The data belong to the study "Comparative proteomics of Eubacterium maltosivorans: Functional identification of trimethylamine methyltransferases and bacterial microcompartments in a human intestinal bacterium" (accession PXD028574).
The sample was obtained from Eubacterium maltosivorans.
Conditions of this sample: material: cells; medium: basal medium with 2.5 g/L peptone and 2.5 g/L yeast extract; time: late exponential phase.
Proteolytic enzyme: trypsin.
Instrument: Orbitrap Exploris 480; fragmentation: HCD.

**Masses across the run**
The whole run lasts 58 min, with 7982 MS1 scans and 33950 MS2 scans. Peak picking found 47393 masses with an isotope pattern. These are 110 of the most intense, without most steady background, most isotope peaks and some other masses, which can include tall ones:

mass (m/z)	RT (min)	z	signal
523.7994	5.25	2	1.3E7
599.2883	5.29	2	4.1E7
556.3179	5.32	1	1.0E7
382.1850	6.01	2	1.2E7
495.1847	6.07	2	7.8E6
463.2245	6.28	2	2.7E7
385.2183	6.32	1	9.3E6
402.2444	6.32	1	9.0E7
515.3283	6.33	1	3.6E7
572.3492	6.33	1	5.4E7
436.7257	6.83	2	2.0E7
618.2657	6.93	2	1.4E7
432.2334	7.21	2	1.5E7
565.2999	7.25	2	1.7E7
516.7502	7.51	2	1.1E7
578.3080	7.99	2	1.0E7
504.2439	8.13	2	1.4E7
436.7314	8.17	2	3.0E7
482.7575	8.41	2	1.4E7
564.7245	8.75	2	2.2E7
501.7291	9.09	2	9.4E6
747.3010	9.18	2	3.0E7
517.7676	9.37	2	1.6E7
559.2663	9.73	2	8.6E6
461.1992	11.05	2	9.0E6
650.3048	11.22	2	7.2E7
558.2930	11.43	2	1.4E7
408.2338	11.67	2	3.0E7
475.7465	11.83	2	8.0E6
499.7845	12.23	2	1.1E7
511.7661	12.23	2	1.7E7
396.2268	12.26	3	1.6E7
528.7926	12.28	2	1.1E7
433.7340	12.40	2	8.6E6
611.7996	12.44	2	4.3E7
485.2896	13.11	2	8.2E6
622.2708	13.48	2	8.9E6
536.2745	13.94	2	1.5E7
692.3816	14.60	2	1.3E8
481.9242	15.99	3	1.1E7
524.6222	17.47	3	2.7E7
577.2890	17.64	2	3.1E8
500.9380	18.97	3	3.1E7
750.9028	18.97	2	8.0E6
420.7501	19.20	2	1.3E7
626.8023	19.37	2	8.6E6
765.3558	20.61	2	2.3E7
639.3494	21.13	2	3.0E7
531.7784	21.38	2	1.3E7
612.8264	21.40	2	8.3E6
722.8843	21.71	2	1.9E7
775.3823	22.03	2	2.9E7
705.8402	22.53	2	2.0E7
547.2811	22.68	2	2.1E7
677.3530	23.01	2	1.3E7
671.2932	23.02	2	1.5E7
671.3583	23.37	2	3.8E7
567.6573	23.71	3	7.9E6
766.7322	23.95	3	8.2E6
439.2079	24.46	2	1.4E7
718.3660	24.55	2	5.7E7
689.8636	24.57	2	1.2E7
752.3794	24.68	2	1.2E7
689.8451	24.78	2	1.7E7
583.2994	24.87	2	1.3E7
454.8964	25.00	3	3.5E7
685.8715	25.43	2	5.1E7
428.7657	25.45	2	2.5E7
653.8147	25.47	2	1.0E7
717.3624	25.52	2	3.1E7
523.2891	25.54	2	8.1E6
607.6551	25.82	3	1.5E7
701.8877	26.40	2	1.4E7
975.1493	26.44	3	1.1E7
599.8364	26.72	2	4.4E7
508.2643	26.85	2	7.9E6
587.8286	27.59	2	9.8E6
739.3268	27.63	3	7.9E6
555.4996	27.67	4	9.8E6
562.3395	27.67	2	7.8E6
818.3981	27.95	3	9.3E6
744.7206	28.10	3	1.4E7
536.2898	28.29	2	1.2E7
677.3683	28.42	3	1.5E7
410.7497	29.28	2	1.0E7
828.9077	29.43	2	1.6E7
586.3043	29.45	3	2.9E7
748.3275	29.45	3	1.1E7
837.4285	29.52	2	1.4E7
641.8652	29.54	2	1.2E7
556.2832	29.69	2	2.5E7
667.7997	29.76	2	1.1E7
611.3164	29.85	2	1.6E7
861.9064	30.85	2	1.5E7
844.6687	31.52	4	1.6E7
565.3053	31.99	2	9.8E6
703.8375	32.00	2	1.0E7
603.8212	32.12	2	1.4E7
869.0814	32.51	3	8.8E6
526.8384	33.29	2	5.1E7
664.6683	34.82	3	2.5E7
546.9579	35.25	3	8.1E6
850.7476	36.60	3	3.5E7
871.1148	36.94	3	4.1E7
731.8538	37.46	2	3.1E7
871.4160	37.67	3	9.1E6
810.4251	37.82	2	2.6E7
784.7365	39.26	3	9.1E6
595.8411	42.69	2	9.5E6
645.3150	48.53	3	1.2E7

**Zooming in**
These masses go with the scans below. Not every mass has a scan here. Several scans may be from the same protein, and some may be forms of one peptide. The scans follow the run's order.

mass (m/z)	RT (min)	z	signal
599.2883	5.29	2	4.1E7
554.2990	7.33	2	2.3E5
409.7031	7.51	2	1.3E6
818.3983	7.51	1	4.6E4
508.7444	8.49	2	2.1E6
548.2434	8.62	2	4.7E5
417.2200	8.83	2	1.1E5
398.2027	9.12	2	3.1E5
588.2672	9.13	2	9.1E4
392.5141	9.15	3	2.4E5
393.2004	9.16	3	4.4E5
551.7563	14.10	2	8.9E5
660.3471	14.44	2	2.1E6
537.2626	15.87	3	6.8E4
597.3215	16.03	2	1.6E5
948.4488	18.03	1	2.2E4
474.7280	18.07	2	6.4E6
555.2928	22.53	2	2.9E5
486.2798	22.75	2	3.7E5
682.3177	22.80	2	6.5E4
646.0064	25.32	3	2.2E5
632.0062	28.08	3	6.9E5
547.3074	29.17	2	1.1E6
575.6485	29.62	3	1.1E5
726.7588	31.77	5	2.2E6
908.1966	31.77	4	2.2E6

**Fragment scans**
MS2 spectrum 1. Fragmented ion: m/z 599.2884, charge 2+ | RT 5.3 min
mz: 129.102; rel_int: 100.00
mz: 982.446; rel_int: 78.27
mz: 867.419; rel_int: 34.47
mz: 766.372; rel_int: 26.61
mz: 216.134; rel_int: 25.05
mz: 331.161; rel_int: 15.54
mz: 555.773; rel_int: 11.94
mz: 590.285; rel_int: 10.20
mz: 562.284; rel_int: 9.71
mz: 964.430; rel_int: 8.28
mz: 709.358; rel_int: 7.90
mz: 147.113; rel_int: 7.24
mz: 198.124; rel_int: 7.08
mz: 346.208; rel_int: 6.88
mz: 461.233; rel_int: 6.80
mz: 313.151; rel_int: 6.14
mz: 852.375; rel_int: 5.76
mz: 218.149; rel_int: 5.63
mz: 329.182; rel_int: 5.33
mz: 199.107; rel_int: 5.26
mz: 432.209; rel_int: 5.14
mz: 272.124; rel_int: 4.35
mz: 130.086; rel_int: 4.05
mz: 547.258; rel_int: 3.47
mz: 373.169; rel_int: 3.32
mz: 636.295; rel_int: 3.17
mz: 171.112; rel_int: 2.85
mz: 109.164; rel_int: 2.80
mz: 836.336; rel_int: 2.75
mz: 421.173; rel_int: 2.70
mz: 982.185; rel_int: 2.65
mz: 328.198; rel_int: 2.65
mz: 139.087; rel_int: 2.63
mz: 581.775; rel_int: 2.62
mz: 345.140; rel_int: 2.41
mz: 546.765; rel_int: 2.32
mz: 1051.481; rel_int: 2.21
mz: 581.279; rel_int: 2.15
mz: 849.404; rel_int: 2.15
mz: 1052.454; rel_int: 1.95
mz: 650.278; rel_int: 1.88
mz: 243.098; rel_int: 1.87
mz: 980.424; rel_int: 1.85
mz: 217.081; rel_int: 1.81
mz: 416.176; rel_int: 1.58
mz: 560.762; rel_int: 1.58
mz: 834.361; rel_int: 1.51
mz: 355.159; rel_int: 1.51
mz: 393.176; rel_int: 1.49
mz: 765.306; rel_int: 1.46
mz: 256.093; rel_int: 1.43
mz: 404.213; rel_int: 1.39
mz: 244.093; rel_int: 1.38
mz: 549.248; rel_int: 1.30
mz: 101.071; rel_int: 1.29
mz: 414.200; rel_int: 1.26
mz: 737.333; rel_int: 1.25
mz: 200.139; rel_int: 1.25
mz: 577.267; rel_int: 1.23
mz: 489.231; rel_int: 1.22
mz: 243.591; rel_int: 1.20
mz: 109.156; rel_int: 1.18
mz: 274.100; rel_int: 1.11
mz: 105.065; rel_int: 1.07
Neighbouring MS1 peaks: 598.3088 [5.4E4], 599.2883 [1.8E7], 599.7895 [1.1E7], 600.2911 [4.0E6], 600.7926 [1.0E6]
Labelled peaks: 147.113 = y1 | 218.149 = y2 | 346.208 = y3 | 461.233 = y4 | 562.284 = y5 | 709.358 = y6 | 766.372 = y7 | 867.419 = y8 | 982.446 = y9 | 555.773 = y10²⁺ | 216.134 = b2 | 331.161 = b3 | 432.209 = b4 | 489.231 = b5 | 636.295 = b6 | 737.333 = b7 | 852.375 = b8 | 980.424 = b9 | 1051.481 = b10 | 129.102 = y1-H2O | 130.086 = y1-NH3 | 200.139 = y2-H2O | 328.198 = y3-H2O | 329.182 = y3-NH3 | 849.404 = y8-H2O | 964.430 = y9-H2O | 546.765 = y10-H2O²⁺ | 547.258 = y10-NH3²⁺ | 198.124 = b2-H2O | 199.107 = b2-NH3 | 313.151 = b3-H2O | 414.200 = b4-H2O | 834.361 = b8-H2O | 404.213 = a4 | 590.285 = precursor-H2O²⁺ | 217.081 = internal-DT | 244.093 = internal-DQ | 345.140 = internal-TDQ | 416.176 = internal-TDQA | 421.173 = internal-DTGF | 101.071 = imm Q
Best match: SKDTGFTDQAK (prob. 0.99)
From: CsbD family protein (CPZ25_002860, A0A4P9C4G3)

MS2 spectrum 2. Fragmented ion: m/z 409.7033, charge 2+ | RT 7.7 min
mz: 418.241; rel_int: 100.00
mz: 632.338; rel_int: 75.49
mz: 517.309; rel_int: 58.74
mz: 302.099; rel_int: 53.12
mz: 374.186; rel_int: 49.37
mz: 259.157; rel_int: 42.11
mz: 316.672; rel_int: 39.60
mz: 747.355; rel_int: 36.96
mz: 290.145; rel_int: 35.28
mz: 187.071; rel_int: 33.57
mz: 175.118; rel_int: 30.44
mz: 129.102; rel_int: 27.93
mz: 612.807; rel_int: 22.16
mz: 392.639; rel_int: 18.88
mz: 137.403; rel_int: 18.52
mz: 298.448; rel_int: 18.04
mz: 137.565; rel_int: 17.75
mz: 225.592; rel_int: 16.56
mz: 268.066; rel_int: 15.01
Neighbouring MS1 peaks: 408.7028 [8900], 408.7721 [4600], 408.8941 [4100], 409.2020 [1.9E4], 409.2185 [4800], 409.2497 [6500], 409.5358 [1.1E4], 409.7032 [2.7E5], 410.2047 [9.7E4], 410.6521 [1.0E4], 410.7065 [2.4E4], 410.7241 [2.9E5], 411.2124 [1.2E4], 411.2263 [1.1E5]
Labelled peaks: 175.118 = y1 | 290.145 = y2 | 418.241 = y3 | 517.309 = y4 | 259.157 = y4²⁺ | 632.338 = y5 | 316.672 = y5²⁺ | 747.355 = y6 | 374.186 = y6²⁺ | 187.071 = b2 | 302.099 = b3
Best match: ADDVKDR (prob. 0.99)
From: CsbD family protein (CPZ25_002860, A0A4P9C4G3)

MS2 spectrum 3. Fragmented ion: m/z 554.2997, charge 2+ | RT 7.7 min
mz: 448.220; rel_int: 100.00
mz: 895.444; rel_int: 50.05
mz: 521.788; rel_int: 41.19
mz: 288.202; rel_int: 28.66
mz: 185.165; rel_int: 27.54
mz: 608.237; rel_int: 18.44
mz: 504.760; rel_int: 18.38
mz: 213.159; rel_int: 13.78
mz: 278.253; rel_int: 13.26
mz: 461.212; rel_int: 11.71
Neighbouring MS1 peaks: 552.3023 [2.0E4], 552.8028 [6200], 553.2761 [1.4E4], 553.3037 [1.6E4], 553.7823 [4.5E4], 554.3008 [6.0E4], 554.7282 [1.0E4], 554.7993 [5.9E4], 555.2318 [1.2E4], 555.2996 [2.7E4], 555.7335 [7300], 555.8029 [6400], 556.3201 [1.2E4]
Labelled peaks: 288.202 = y2 | 895.444 = y8 | 448.220 = y8²⁺ | 504.760 = y9²⁺ | 213.159 = b2 | 185.165 = a2 | 608.237 = internal-PSNHGD
Best match: VLPSNHGDLR (prob. 0.90)
From: Transcriptional regulator (CPZ25_004535, A0A2A5TGD6)

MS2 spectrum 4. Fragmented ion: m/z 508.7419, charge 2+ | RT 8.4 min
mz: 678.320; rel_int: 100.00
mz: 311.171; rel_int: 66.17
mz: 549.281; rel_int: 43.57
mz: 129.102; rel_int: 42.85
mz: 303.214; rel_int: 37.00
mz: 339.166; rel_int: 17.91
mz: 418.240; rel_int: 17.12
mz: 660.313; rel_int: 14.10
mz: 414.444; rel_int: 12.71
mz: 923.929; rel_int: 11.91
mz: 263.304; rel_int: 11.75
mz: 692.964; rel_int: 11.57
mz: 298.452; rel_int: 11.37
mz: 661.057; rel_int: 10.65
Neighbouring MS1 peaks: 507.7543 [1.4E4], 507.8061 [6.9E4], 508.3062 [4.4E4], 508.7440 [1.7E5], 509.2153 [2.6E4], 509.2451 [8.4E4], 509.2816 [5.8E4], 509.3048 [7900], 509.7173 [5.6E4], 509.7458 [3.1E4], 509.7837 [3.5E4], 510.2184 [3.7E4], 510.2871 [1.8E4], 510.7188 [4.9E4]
Labelled peaks: 303.214 = y2 | 418.240 = y3 | 549.281 = y4 | 678.320 = y5 | 339.166 = b4 | 129.102 = y1-H2O | 660.313 = y5-H2O | 311.171 = a4
Best match: (pyro)-QAGVEMDRK (prob. 0.90)
From: Large ribosomal subunit protein bL20 (rplT, A0A4P9C512)

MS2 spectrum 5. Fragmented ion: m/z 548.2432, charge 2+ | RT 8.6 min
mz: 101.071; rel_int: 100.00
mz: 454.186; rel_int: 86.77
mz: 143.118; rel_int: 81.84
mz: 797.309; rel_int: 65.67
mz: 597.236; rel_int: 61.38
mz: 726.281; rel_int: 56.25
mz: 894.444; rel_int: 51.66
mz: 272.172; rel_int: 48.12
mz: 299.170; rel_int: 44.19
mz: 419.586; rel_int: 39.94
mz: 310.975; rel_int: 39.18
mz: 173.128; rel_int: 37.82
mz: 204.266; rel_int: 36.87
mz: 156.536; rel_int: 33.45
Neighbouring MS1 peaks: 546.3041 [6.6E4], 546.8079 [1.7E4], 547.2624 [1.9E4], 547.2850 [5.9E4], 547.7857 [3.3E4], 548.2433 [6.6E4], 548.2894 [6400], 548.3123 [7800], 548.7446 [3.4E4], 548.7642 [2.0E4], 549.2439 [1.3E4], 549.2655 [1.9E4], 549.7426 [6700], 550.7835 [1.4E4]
Labelled peaks: 597.236 = y5 | 726.281 = y6 | 797.309 = y7 | 299.170 = b3 | 454.186 = y8-H2O²⁺ | 143.118 = a2 | 101.071 = imm Q
Best match: GLQAEGMM(ox)DK (prob. 0.45); alternatively GLQAEGM(ox)MDK (prob. 0.40)
Positional isomers that this scan does not fully resolve.
From: CsbD family protein (CPZ25_002860, A0A4P9C4G3)

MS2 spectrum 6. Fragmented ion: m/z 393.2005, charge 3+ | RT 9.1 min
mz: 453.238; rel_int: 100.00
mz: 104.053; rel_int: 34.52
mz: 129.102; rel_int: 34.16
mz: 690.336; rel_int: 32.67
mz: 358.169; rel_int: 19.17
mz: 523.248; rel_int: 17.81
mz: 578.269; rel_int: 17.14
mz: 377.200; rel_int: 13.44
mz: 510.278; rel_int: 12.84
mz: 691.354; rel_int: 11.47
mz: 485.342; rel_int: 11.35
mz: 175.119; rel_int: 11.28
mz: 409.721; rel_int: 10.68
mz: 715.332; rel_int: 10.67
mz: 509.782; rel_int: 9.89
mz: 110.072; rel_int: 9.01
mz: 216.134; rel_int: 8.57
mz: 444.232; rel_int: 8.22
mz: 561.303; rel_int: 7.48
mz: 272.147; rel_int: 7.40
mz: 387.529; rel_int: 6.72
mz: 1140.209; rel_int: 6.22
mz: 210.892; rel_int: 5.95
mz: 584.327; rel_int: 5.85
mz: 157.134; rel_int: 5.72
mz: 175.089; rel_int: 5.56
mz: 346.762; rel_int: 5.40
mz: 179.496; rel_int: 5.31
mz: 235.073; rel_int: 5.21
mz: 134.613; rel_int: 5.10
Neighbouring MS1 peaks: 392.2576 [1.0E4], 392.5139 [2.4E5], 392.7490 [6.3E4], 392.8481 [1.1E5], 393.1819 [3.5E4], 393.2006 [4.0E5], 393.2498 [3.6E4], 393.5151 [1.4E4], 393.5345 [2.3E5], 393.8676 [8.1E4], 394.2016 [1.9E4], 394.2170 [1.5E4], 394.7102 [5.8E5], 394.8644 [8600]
Labelled peaks: none made
Best match: unknown

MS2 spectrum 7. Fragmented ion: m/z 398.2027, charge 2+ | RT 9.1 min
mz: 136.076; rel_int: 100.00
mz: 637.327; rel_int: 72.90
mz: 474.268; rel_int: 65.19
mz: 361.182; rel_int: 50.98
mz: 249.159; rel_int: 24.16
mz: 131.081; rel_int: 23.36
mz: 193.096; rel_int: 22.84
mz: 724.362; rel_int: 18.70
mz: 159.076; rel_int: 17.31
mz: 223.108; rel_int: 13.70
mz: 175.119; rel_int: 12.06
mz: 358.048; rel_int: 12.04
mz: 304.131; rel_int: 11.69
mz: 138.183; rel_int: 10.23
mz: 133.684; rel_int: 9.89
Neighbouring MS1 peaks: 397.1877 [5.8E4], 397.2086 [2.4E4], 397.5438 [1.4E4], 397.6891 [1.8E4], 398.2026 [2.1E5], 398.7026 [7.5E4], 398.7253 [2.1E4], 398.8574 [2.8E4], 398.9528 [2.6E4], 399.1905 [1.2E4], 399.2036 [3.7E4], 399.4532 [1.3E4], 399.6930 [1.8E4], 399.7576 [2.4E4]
Labelled peaks: 175.119 = y1 | 361.182 = y3 | 474.268 = y4 | 637.327 = y5 | 724.362 = y6 | 159.076 = b2 | 304.131 = b3-H2O | 131.081 = a2 | 136.076 = imm Y
Best match: ASYLGER (prob. 0.99)
From: phosphoenolpyruvate--glycerone phosphotransferase (dhaL, A0A4P9C736)

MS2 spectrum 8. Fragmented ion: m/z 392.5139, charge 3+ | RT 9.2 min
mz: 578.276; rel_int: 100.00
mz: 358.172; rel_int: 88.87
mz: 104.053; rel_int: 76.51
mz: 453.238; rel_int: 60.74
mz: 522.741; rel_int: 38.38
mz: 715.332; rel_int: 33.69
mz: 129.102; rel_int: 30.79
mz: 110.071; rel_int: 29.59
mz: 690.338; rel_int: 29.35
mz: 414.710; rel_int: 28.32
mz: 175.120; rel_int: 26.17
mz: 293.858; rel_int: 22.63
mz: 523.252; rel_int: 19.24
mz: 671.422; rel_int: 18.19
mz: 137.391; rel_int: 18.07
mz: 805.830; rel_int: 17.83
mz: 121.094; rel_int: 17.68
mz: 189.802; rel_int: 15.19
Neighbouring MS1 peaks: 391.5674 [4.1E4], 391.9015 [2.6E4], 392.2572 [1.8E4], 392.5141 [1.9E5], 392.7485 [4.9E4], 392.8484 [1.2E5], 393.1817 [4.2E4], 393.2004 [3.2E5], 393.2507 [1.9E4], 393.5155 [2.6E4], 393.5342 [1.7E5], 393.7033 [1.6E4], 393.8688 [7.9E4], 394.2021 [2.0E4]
Labelled peaks: 175.120 = y1 | 578.276 = y5 | 715.332 = y6 | 358.172 = y6²⁺ | 414.710 = y7²⁺ | 522.741 = y9²⁺ | 104.053 = imm M | 110.071 = imm H
Best match: MSEIHGMSQR (prob. 0.99)
From: Indolepyruvate oxidoreductase subunit beta (CPZ25_002835, A0A4P9C4P7)

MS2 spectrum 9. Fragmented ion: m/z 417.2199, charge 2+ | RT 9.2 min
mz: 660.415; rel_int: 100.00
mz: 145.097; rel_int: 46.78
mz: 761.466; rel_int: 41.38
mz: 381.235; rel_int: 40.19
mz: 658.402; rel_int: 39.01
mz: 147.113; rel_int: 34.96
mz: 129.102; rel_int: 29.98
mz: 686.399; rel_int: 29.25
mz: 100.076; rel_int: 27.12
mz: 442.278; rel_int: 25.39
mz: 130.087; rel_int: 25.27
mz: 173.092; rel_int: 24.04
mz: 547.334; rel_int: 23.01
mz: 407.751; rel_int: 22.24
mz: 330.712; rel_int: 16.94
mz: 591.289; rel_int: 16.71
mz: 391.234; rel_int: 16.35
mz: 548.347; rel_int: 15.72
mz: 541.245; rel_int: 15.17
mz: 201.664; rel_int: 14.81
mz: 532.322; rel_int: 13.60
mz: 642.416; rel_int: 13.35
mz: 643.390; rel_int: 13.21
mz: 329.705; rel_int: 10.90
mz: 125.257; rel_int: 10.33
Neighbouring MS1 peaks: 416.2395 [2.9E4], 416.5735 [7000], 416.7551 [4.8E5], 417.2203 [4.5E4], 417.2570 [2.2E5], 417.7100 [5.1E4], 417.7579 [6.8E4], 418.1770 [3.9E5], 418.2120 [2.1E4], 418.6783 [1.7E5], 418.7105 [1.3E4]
Labelled peaks: none made
Best match: no confident match

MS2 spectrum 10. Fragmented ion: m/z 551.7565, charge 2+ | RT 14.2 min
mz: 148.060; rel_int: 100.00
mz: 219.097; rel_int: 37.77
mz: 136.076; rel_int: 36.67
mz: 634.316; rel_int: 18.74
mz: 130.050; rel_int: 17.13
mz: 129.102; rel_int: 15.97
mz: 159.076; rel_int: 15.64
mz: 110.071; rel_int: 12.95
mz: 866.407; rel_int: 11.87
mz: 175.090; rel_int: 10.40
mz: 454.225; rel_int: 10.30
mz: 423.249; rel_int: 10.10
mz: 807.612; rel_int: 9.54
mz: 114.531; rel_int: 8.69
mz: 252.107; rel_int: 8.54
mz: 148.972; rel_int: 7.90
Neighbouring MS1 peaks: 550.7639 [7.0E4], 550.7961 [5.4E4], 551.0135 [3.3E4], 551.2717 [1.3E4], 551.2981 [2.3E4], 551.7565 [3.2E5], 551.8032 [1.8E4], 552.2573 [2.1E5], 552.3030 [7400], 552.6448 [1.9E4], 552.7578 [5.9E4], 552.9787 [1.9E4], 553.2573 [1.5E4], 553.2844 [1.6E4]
Labelled peaks: 148.060 = y1 | 219.097 = y2 | 634.316 = b5 | 130.050 = y1-H2O | 454.225 = b4-NH3 | 866.407 = b7-H2O | 159.076 = internal-SA | 136.076 = imm Y
Best match: DKLNYYSAE (prob. 0.90)
From: Thioredoxin (trxA, A0A4P9C9U5)

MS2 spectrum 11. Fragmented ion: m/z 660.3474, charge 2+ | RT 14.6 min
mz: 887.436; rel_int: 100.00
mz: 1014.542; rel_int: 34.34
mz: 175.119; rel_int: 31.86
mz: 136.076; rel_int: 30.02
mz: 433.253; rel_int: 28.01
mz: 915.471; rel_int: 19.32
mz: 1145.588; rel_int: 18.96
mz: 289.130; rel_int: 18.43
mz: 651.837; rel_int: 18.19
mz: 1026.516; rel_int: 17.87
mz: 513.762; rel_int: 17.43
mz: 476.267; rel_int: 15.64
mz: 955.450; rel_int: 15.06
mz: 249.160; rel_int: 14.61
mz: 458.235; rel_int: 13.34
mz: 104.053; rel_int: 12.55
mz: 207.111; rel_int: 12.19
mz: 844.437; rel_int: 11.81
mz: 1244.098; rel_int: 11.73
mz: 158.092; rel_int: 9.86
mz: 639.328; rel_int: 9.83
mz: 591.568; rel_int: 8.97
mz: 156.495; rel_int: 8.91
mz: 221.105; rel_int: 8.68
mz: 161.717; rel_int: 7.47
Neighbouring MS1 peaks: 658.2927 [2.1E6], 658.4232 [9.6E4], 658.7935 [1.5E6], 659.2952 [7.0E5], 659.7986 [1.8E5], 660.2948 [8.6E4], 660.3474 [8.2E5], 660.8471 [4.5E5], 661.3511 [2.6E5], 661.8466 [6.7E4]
Labelled peaks: 175.119 = y1 | 476.267 = y4 | 887.436 = y8 | 433.253 = b3 | 844.437 = b7 | 915.471 = b8 | 458.235 = b8²⁺ | 1014.542 = b9 | 1145.588 = b10 | 158.092 = y1-NH3 | 289.130 = y2-NH3 | 1026.516 = y9-NH3 | 513.762 = y9-NH3²⁺ | 249.160 = a2 | 651.837 = precursor-NH3²⁺ | 104.053 = imm M | 136.076 = imm Y
Best match: LYRPANEAVMR (prob. 0.99)
From: Large ribosomal subunit protein bL20 (rplT, A0A4P9C512)

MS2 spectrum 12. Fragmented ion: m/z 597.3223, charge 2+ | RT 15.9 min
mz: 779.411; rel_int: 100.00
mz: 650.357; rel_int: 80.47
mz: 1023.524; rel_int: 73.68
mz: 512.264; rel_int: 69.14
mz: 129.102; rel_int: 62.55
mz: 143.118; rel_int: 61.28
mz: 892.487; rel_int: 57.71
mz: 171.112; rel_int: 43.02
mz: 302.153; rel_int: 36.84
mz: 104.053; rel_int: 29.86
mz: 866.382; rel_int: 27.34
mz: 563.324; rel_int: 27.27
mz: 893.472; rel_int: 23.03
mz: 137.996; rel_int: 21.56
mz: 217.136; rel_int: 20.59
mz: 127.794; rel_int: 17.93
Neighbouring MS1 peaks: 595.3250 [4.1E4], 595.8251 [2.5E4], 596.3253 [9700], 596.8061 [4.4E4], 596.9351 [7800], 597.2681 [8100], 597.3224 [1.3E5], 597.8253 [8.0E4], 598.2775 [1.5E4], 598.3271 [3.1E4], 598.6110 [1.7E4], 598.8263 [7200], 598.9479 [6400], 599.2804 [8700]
Labelled peaks: 563.324 = y4 | 650.357 = y5 | 779.411 = y6 | 892.487 = y7 | 1023.524 = y8 | 512.264 = y8²⁺ | 171.112 = b2 | 302.153 = b3 | 143.118 = a2 | 104.053 = imm M
Best match: AVMIESPYKR (prob. 0.99)
From: Arginine biosynthesis bifunctional protein ArgJ (argJ, A0A4P9C6S4)

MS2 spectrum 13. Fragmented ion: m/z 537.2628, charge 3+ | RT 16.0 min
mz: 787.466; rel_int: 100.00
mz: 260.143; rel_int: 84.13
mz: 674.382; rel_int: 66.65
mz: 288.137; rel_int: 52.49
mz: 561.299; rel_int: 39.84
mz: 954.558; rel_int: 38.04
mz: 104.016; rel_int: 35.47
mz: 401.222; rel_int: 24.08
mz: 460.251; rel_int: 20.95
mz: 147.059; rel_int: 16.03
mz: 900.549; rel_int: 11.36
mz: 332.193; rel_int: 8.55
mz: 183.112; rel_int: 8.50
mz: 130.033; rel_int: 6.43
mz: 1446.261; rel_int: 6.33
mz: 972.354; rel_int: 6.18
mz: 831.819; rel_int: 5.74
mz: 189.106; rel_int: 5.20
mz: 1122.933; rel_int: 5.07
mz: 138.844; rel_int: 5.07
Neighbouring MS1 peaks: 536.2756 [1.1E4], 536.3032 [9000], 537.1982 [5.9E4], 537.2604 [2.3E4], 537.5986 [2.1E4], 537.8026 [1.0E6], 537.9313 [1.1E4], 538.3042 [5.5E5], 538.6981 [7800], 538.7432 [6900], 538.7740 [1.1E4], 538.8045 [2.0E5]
Labelled peaks: none made
Best match: no confident match

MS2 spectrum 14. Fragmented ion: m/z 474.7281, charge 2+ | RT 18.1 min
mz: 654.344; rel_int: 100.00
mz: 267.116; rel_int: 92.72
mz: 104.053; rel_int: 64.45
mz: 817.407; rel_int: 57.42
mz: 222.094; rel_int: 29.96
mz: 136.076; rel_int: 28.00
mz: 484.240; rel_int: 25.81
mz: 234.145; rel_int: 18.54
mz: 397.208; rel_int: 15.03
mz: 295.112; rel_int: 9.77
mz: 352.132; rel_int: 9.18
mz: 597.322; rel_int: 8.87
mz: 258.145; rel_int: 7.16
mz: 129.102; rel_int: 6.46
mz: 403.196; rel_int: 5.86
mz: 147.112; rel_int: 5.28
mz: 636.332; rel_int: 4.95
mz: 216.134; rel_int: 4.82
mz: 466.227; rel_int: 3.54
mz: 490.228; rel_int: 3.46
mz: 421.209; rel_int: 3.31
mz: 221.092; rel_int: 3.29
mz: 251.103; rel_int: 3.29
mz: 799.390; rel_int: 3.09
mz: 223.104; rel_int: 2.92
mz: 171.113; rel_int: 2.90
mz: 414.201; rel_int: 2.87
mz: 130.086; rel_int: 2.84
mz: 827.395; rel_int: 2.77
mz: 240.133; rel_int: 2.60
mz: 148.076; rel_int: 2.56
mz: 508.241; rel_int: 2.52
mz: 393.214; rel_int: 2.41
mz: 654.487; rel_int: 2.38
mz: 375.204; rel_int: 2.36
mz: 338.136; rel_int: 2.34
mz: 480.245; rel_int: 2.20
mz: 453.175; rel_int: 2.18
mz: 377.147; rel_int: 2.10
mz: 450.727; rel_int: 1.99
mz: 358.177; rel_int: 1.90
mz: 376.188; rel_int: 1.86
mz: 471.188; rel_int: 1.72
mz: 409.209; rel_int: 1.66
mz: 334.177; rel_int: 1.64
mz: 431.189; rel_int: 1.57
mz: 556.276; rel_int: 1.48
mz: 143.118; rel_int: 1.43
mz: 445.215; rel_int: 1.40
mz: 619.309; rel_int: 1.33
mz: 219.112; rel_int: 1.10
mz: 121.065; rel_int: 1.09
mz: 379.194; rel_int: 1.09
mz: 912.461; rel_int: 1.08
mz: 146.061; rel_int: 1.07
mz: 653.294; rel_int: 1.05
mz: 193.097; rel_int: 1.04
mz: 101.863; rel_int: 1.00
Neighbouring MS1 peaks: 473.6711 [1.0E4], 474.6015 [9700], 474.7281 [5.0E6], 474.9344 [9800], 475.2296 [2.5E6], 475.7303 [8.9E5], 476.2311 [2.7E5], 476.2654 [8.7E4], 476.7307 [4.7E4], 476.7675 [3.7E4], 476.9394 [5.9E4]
Labelled peaks: 147.112 = y1 | 234.145 = y2 | 397.208 = y3 | 484.240 = y4 | 597.322 = y5 | 654.344 = y6 | 817.407 = y7 | 409.209 = y7²⁺ | 295.112 = b2 | 352.132 = b3 | 129.102 = y1-H2O | 130.086 = y1-NH3 | 216.134 = y2-H2O | 379.194 = y3-H2O | 466.227 = y4-H2O | 636.332 = y6-H2O | 799.390 = y7-H2O | 267.116 = a2 | 143.118 = internal-GL-CO | 171.113 = internal-GL | 193.097 = internal-YG-CO | 221.092 = internal-YG | 240.133 = internal-GLS-H2O | 251.103 = internal-SY | 258.145 = internal-GLS | 334.177 = internal-YGL | 338.136 = internal-SYS | 421.209 = internal-YGLS | 104.053 = imm M | 136.076 = imm Y
Best match: MYGLSYSK (prob. 0.99)
From: Large ribosomal subunit protein bL20 (rplT, A0A4P9C512)

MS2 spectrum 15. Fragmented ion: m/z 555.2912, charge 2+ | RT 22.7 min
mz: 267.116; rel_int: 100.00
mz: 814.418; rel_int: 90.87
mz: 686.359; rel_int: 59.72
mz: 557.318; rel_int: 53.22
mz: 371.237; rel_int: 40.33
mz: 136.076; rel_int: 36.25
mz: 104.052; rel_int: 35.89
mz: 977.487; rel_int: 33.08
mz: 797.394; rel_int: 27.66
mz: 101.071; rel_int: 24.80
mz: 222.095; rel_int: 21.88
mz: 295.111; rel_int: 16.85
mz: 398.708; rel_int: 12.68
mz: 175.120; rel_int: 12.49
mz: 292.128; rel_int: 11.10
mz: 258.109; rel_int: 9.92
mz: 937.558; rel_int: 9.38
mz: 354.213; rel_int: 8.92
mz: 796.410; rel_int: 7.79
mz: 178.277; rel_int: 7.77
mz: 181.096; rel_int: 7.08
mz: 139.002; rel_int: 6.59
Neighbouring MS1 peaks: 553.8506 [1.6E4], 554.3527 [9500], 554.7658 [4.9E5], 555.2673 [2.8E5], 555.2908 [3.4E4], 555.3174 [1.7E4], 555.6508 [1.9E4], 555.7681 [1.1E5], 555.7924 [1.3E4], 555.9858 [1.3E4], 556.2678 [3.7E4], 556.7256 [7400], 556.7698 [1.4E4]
Labelled peaks: none made
Best match: none found
Part of the spectrum fits: MYQEWPVR/2 at m/z 554.77, with 175.120 = y1 | 295.111 = b2 | 371.237 = y3 | 557.318 = y4 | 686.359 = y5 | 814.418 = y6 | 977.487 = y7

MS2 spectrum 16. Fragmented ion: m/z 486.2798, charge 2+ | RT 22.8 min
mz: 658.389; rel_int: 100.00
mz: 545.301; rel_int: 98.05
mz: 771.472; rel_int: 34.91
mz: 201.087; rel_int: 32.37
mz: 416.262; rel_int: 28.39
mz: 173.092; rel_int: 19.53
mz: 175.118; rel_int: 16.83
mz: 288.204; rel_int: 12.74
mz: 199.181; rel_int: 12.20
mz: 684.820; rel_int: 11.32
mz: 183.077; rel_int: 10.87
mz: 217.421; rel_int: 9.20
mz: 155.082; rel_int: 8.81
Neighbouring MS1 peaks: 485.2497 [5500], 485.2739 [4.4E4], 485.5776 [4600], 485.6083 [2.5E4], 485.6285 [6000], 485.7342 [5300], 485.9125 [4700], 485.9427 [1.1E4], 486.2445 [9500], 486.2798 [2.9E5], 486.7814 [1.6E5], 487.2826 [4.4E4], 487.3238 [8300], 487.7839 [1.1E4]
Labelled peaks: 175.118 = y1 | 288.204 = y2 | 416.262 = y3 | 545.301 = y4 | 658.389 = y5 | 771.472 = y6 | 201.087 = b2 | 183.077 = b2-H2O | 173.092 = a2
Best match: EALLEQIR (prob. 0.99)
From: Carbamoyl phosphate synthase small chain (carA, A0A4P9C817)

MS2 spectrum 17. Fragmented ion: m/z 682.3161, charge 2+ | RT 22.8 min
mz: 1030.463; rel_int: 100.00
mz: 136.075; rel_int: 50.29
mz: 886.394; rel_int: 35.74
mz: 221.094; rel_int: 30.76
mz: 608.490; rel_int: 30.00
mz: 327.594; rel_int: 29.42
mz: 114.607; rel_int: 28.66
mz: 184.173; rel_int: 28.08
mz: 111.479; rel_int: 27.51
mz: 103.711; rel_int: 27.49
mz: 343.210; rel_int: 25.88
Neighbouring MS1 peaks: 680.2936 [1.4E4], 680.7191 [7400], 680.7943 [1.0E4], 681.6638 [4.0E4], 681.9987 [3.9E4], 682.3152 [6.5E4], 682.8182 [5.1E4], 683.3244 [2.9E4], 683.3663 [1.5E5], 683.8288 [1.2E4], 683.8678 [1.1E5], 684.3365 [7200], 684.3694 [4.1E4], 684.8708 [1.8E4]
Labelled peaks: 886.394 = y7 | 1030.463 = y9 | 221.094 = b2 | 136.075 = imm Y
Best match: YGIGSGYEFSQR (prob. 0.90)
From: Aminotransferase (CPZ25_008170, A0A4P9C7F4)

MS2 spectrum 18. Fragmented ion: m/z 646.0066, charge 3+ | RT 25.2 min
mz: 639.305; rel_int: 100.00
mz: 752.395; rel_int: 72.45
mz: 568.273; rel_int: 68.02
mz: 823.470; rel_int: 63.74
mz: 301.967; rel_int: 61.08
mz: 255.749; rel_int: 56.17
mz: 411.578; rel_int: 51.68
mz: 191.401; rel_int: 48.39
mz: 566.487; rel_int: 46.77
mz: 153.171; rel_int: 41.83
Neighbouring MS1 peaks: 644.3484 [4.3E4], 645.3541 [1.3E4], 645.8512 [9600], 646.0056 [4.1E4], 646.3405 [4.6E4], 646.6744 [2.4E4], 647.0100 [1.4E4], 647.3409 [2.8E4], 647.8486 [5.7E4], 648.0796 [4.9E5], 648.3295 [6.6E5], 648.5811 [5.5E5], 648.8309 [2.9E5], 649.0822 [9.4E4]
Labelled peaks: 568.273 = y4 | 639.305 = y5 | 752.395 = y6
Best match: IVKVDIDENSALATEYR (prob. 0.60)
From: Thioredoxin (trxA, A0A4P9C9U5), if the peptide is right

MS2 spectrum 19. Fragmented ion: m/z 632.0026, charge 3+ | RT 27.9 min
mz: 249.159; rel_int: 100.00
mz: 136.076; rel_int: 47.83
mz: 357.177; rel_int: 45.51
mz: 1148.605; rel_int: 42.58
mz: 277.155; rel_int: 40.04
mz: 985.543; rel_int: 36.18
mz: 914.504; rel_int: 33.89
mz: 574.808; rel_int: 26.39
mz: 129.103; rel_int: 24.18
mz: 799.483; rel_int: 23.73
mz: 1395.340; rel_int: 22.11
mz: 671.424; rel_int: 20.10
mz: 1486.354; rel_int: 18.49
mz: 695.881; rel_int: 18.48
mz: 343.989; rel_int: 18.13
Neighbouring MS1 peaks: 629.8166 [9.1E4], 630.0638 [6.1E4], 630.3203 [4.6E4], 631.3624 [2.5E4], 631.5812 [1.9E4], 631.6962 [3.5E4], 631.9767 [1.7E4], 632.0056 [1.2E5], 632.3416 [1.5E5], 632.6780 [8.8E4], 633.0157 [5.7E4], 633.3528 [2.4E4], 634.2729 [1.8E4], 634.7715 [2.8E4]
Labelled peaks: 671.424 = y6 | 799.483 = y7 | 914.504 = y8 | 985.543 = y9 | 1148.605 = y10 | 574.808 = y10²⁺ | 277.155 = b2 | 249.159 = a2 | 357.177 = internal-IDQ | 136.076 = imm Y
Best match: LYIDQIYADQGPTLKR (prob. 0.90)
From: Large ribosomal subunit protein uL22 (rplV, A0A4P9C8J4)

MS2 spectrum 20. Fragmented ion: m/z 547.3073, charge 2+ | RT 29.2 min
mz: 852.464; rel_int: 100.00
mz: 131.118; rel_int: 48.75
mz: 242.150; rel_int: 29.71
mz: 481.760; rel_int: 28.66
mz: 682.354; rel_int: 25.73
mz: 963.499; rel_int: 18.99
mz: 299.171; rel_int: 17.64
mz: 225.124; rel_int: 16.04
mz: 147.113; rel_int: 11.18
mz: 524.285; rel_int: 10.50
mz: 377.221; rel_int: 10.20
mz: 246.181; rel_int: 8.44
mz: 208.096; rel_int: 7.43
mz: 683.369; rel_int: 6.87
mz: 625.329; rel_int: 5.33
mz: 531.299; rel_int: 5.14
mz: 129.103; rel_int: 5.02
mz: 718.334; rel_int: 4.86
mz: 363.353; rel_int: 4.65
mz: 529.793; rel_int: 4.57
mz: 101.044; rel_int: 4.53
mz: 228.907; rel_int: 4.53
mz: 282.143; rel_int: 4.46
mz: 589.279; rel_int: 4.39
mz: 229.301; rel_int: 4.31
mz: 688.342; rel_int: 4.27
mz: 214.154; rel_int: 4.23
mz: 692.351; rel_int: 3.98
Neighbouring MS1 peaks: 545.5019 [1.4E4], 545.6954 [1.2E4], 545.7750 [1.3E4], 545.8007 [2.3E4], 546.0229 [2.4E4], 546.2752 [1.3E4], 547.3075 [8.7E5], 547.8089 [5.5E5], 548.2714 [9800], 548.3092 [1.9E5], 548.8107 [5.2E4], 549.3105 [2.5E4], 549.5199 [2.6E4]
Labelled peaks: 147.113 = y1 | 246.181 = y2 | 377.221 = y3 | 524.285 = y4 | 682.354 = y6 | 852.464 = y8 | 242.150 = b2 | 299.171 = b3 | 129.103 = y1-H2O | 963.499 = y9-NH3 | 481.760 = y9-H2O²⁺ | 225.124 = b2-NH3 | 282.143 = b3-NH3 | 214.154 = a2
Best match: LQGLGTFMVK (prob. 0.99)
From: Transcriptional regulator (CPZ25_004535, A0A2A5TGD6)

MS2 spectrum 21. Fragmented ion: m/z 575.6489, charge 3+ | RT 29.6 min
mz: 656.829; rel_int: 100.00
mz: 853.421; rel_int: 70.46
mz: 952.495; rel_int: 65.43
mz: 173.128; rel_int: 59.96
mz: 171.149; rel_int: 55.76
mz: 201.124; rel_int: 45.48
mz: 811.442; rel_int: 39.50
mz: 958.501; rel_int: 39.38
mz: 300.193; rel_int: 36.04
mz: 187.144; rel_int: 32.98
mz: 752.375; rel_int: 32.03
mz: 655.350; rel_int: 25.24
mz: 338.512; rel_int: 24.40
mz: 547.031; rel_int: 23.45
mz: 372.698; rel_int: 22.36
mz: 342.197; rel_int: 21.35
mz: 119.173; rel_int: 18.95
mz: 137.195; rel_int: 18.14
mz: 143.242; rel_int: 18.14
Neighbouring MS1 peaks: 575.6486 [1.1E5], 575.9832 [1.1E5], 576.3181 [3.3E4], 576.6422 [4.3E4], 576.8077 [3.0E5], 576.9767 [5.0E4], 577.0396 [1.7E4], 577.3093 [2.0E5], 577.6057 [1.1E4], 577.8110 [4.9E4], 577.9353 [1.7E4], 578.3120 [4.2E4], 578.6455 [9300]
Labelled peaks: 655.350 = y5 | 811.442 = y7 | 958.501 = y8 | 656.829 = y12²⁺ | 300.193 = b3 | 171.149 = a2
Best match: VVTIPGEAFGVTEHIR (prob. 0.90)
From: Aminotransferase (CPZ25_008170, A0A4P9C7F4)

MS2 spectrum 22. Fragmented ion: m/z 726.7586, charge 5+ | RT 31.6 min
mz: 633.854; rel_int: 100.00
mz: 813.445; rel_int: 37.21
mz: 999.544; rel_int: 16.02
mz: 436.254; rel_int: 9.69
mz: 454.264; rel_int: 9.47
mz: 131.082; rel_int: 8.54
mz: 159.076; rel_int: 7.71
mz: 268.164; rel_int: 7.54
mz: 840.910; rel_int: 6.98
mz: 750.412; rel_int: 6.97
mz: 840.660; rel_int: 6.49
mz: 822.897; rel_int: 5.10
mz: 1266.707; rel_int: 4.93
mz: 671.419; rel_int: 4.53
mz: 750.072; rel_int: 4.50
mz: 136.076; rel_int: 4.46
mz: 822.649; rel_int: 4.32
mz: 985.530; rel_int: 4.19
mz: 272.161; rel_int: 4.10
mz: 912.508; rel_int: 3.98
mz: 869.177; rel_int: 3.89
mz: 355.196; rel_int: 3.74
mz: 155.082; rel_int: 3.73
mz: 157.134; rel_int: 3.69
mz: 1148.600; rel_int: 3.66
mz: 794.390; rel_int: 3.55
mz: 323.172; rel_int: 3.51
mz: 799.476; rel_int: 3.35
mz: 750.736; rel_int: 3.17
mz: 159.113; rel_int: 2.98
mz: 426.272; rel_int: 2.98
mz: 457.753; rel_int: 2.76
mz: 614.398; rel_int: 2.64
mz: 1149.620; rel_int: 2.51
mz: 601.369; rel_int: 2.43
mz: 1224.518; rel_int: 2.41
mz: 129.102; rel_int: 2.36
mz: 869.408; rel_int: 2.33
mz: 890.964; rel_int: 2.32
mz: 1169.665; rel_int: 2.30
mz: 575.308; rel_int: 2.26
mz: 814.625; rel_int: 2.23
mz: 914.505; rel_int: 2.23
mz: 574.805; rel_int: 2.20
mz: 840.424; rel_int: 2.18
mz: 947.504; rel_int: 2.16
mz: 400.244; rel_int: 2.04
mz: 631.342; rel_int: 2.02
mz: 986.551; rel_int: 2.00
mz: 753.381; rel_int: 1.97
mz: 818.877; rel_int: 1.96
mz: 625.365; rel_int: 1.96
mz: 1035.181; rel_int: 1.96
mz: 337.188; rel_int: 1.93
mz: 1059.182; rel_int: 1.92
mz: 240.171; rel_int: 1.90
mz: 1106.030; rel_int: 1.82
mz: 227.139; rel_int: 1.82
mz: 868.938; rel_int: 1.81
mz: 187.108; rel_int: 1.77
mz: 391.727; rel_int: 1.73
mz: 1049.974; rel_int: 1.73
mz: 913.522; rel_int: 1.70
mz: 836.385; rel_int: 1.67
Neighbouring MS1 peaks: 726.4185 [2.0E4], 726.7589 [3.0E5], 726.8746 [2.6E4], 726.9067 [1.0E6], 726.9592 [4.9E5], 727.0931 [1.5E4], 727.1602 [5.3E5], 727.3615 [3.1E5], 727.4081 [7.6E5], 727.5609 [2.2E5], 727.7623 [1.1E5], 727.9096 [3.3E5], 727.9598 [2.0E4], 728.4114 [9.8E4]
Relative to scan 19, the neutral mass is about 1735.77 Da heavier. Recurring here: that scan's y6, y7, y8, y9, y10 and y10²⁺.
Labelled peaks: 614.398 = y5 | 671.419 = y6 | 799.476 = y7 | 400.244 = y7²⁺ | 914.505 = y8 | 457.753 = y8²⁺ | 985.530 = y9 | 1148.600 = y10 | 574.805 = y10²⁺ | 631.342 = y11²⁺ | 890.964 = y15²⁺ | 947.504 = y16²⁺ | 750.072 = y19³⁺ | 159.076 = b2 | 272.161 = b3 | 391.727 = y7-NH3²⁺ | 131.082 = a2 | 136.076 = imm Y | 575.308 = y10²⁺+i | 750.412 = y19³⁺+i
Best match: SALANAENNHNMDPEKLYIDQIYADQGPTLKR (prob. 0.90)
From: Large ribosomal subunit protein uL22 (rplV, A0A4P9C8J4)
Probably mixed in: SVPGISVPDALIER/2 at m/z 726.91, with 187.108 = b2 | 454.264 = b5 | 601.369 = y5 | 813.445 = y7 | 912.508 = y8 | 999.544 = y9 | 1266.707 = y12

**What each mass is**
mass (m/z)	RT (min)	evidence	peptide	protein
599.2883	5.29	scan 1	SKDTGFTDQAK	CsbD family protein (A0A4P9C4G3)
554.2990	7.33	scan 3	VLPSNHGDLR	Transcriptional regulator (A0A2A5TGD6)
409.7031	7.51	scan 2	ADDVKDR	CsbD family protein (A0A4P9C4G3)
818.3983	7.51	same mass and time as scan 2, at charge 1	ADDVKDR	CsbD family protein (A0A4P9C4G3)
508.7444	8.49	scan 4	(pyro)-QAGVEMDRK	rplT
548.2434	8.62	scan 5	GLQAEGMM(ox)DK (site uncertain)	CsbD family protein (A0A4P9C4G3)
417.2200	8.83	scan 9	unknown	-
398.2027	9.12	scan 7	ASYLGER	dhaL
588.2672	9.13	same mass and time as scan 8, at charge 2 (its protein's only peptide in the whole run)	MSEIHGMSQR	Indolepyruvate oxidoreductase subunit beta (A0A4P9C4P7) (rests on one peptide)
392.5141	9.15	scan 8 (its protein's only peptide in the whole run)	MSEIHGMSQR	Indolepyruvate oxidoreductase subunit beta (A0A4P9C4P7) (rests on one peptide)
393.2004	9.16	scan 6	unknown	-
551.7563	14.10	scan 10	DKLNYYSAE	trxA
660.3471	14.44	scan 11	LYRPANEAVMR	rplT
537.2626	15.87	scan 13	unknown	-
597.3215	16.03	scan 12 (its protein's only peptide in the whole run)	AVMIESPYKR	argJ (rests on one peptide)
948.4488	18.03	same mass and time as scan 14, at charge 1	MYGLSYSK	rplT
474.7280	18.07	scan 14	MYGLSYSK	rplT
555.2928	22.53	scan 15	unknown	-
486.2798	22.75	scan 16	EALLEQIR	carA
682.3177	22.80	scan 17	YGIGSGYEFSQR	Aminotransferase (A0A4P9C7F4)
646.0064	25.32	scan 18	IVKVDIDENSALATEYR (uncertain)	trxA, if the peptide is right
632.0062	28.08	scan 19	LYIDQIYADQGPTLKR	rplV
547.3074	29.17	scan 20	LQGLGTFMVK	Transcriptional regulator (A0A2A5TGD6)
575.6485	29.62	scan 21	VVTIPGEAFGVTEHIR	Aminotransferase (A0A4P9C7F4)
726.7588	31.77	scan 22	SALANAENNHNMDPEKLYIDQIYADQGPTLKR	rplV
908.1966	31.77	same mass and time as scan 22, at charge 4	SALANAENNHNMDPEKLYIDQIYADQGPTLKR	rplV

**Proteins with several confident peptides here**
- Scans 1, 2 and 5: 3 peptides of CsbD family protein (CPZ25_002860, A0A4P9C4G3). These scans cover residues 2-12, 27-36 and 56-62 of its 65 residues.
- Scans 3 and 20: 2 peptides of Transcriptional regulator (CPZ25_004535, A0A2A5TGD6). These scans cover residues 154-163 and 177-186 of its 215 residues.
- Scans 4, 11 and 14: 3 peptides of Large ribosomal subunit protein bL20 (rplT, A0A4P9C512). These scans cover residues 31-41, 71-78 and 85-93 of its 118 residues.
- Scans 17 and 21: 2 peptides of Aminotransferase (CPZ25_008170, A0A4P9C7F4). These scans cover residues 339-350 and 357-372 of its 399 residues.
- Scans 19 and 22: 2 peptides of Large ribosomal subunit protein uL22 (rplV, A0A4P9C8J4). These scans cover residues 53-84 of its 114 residues.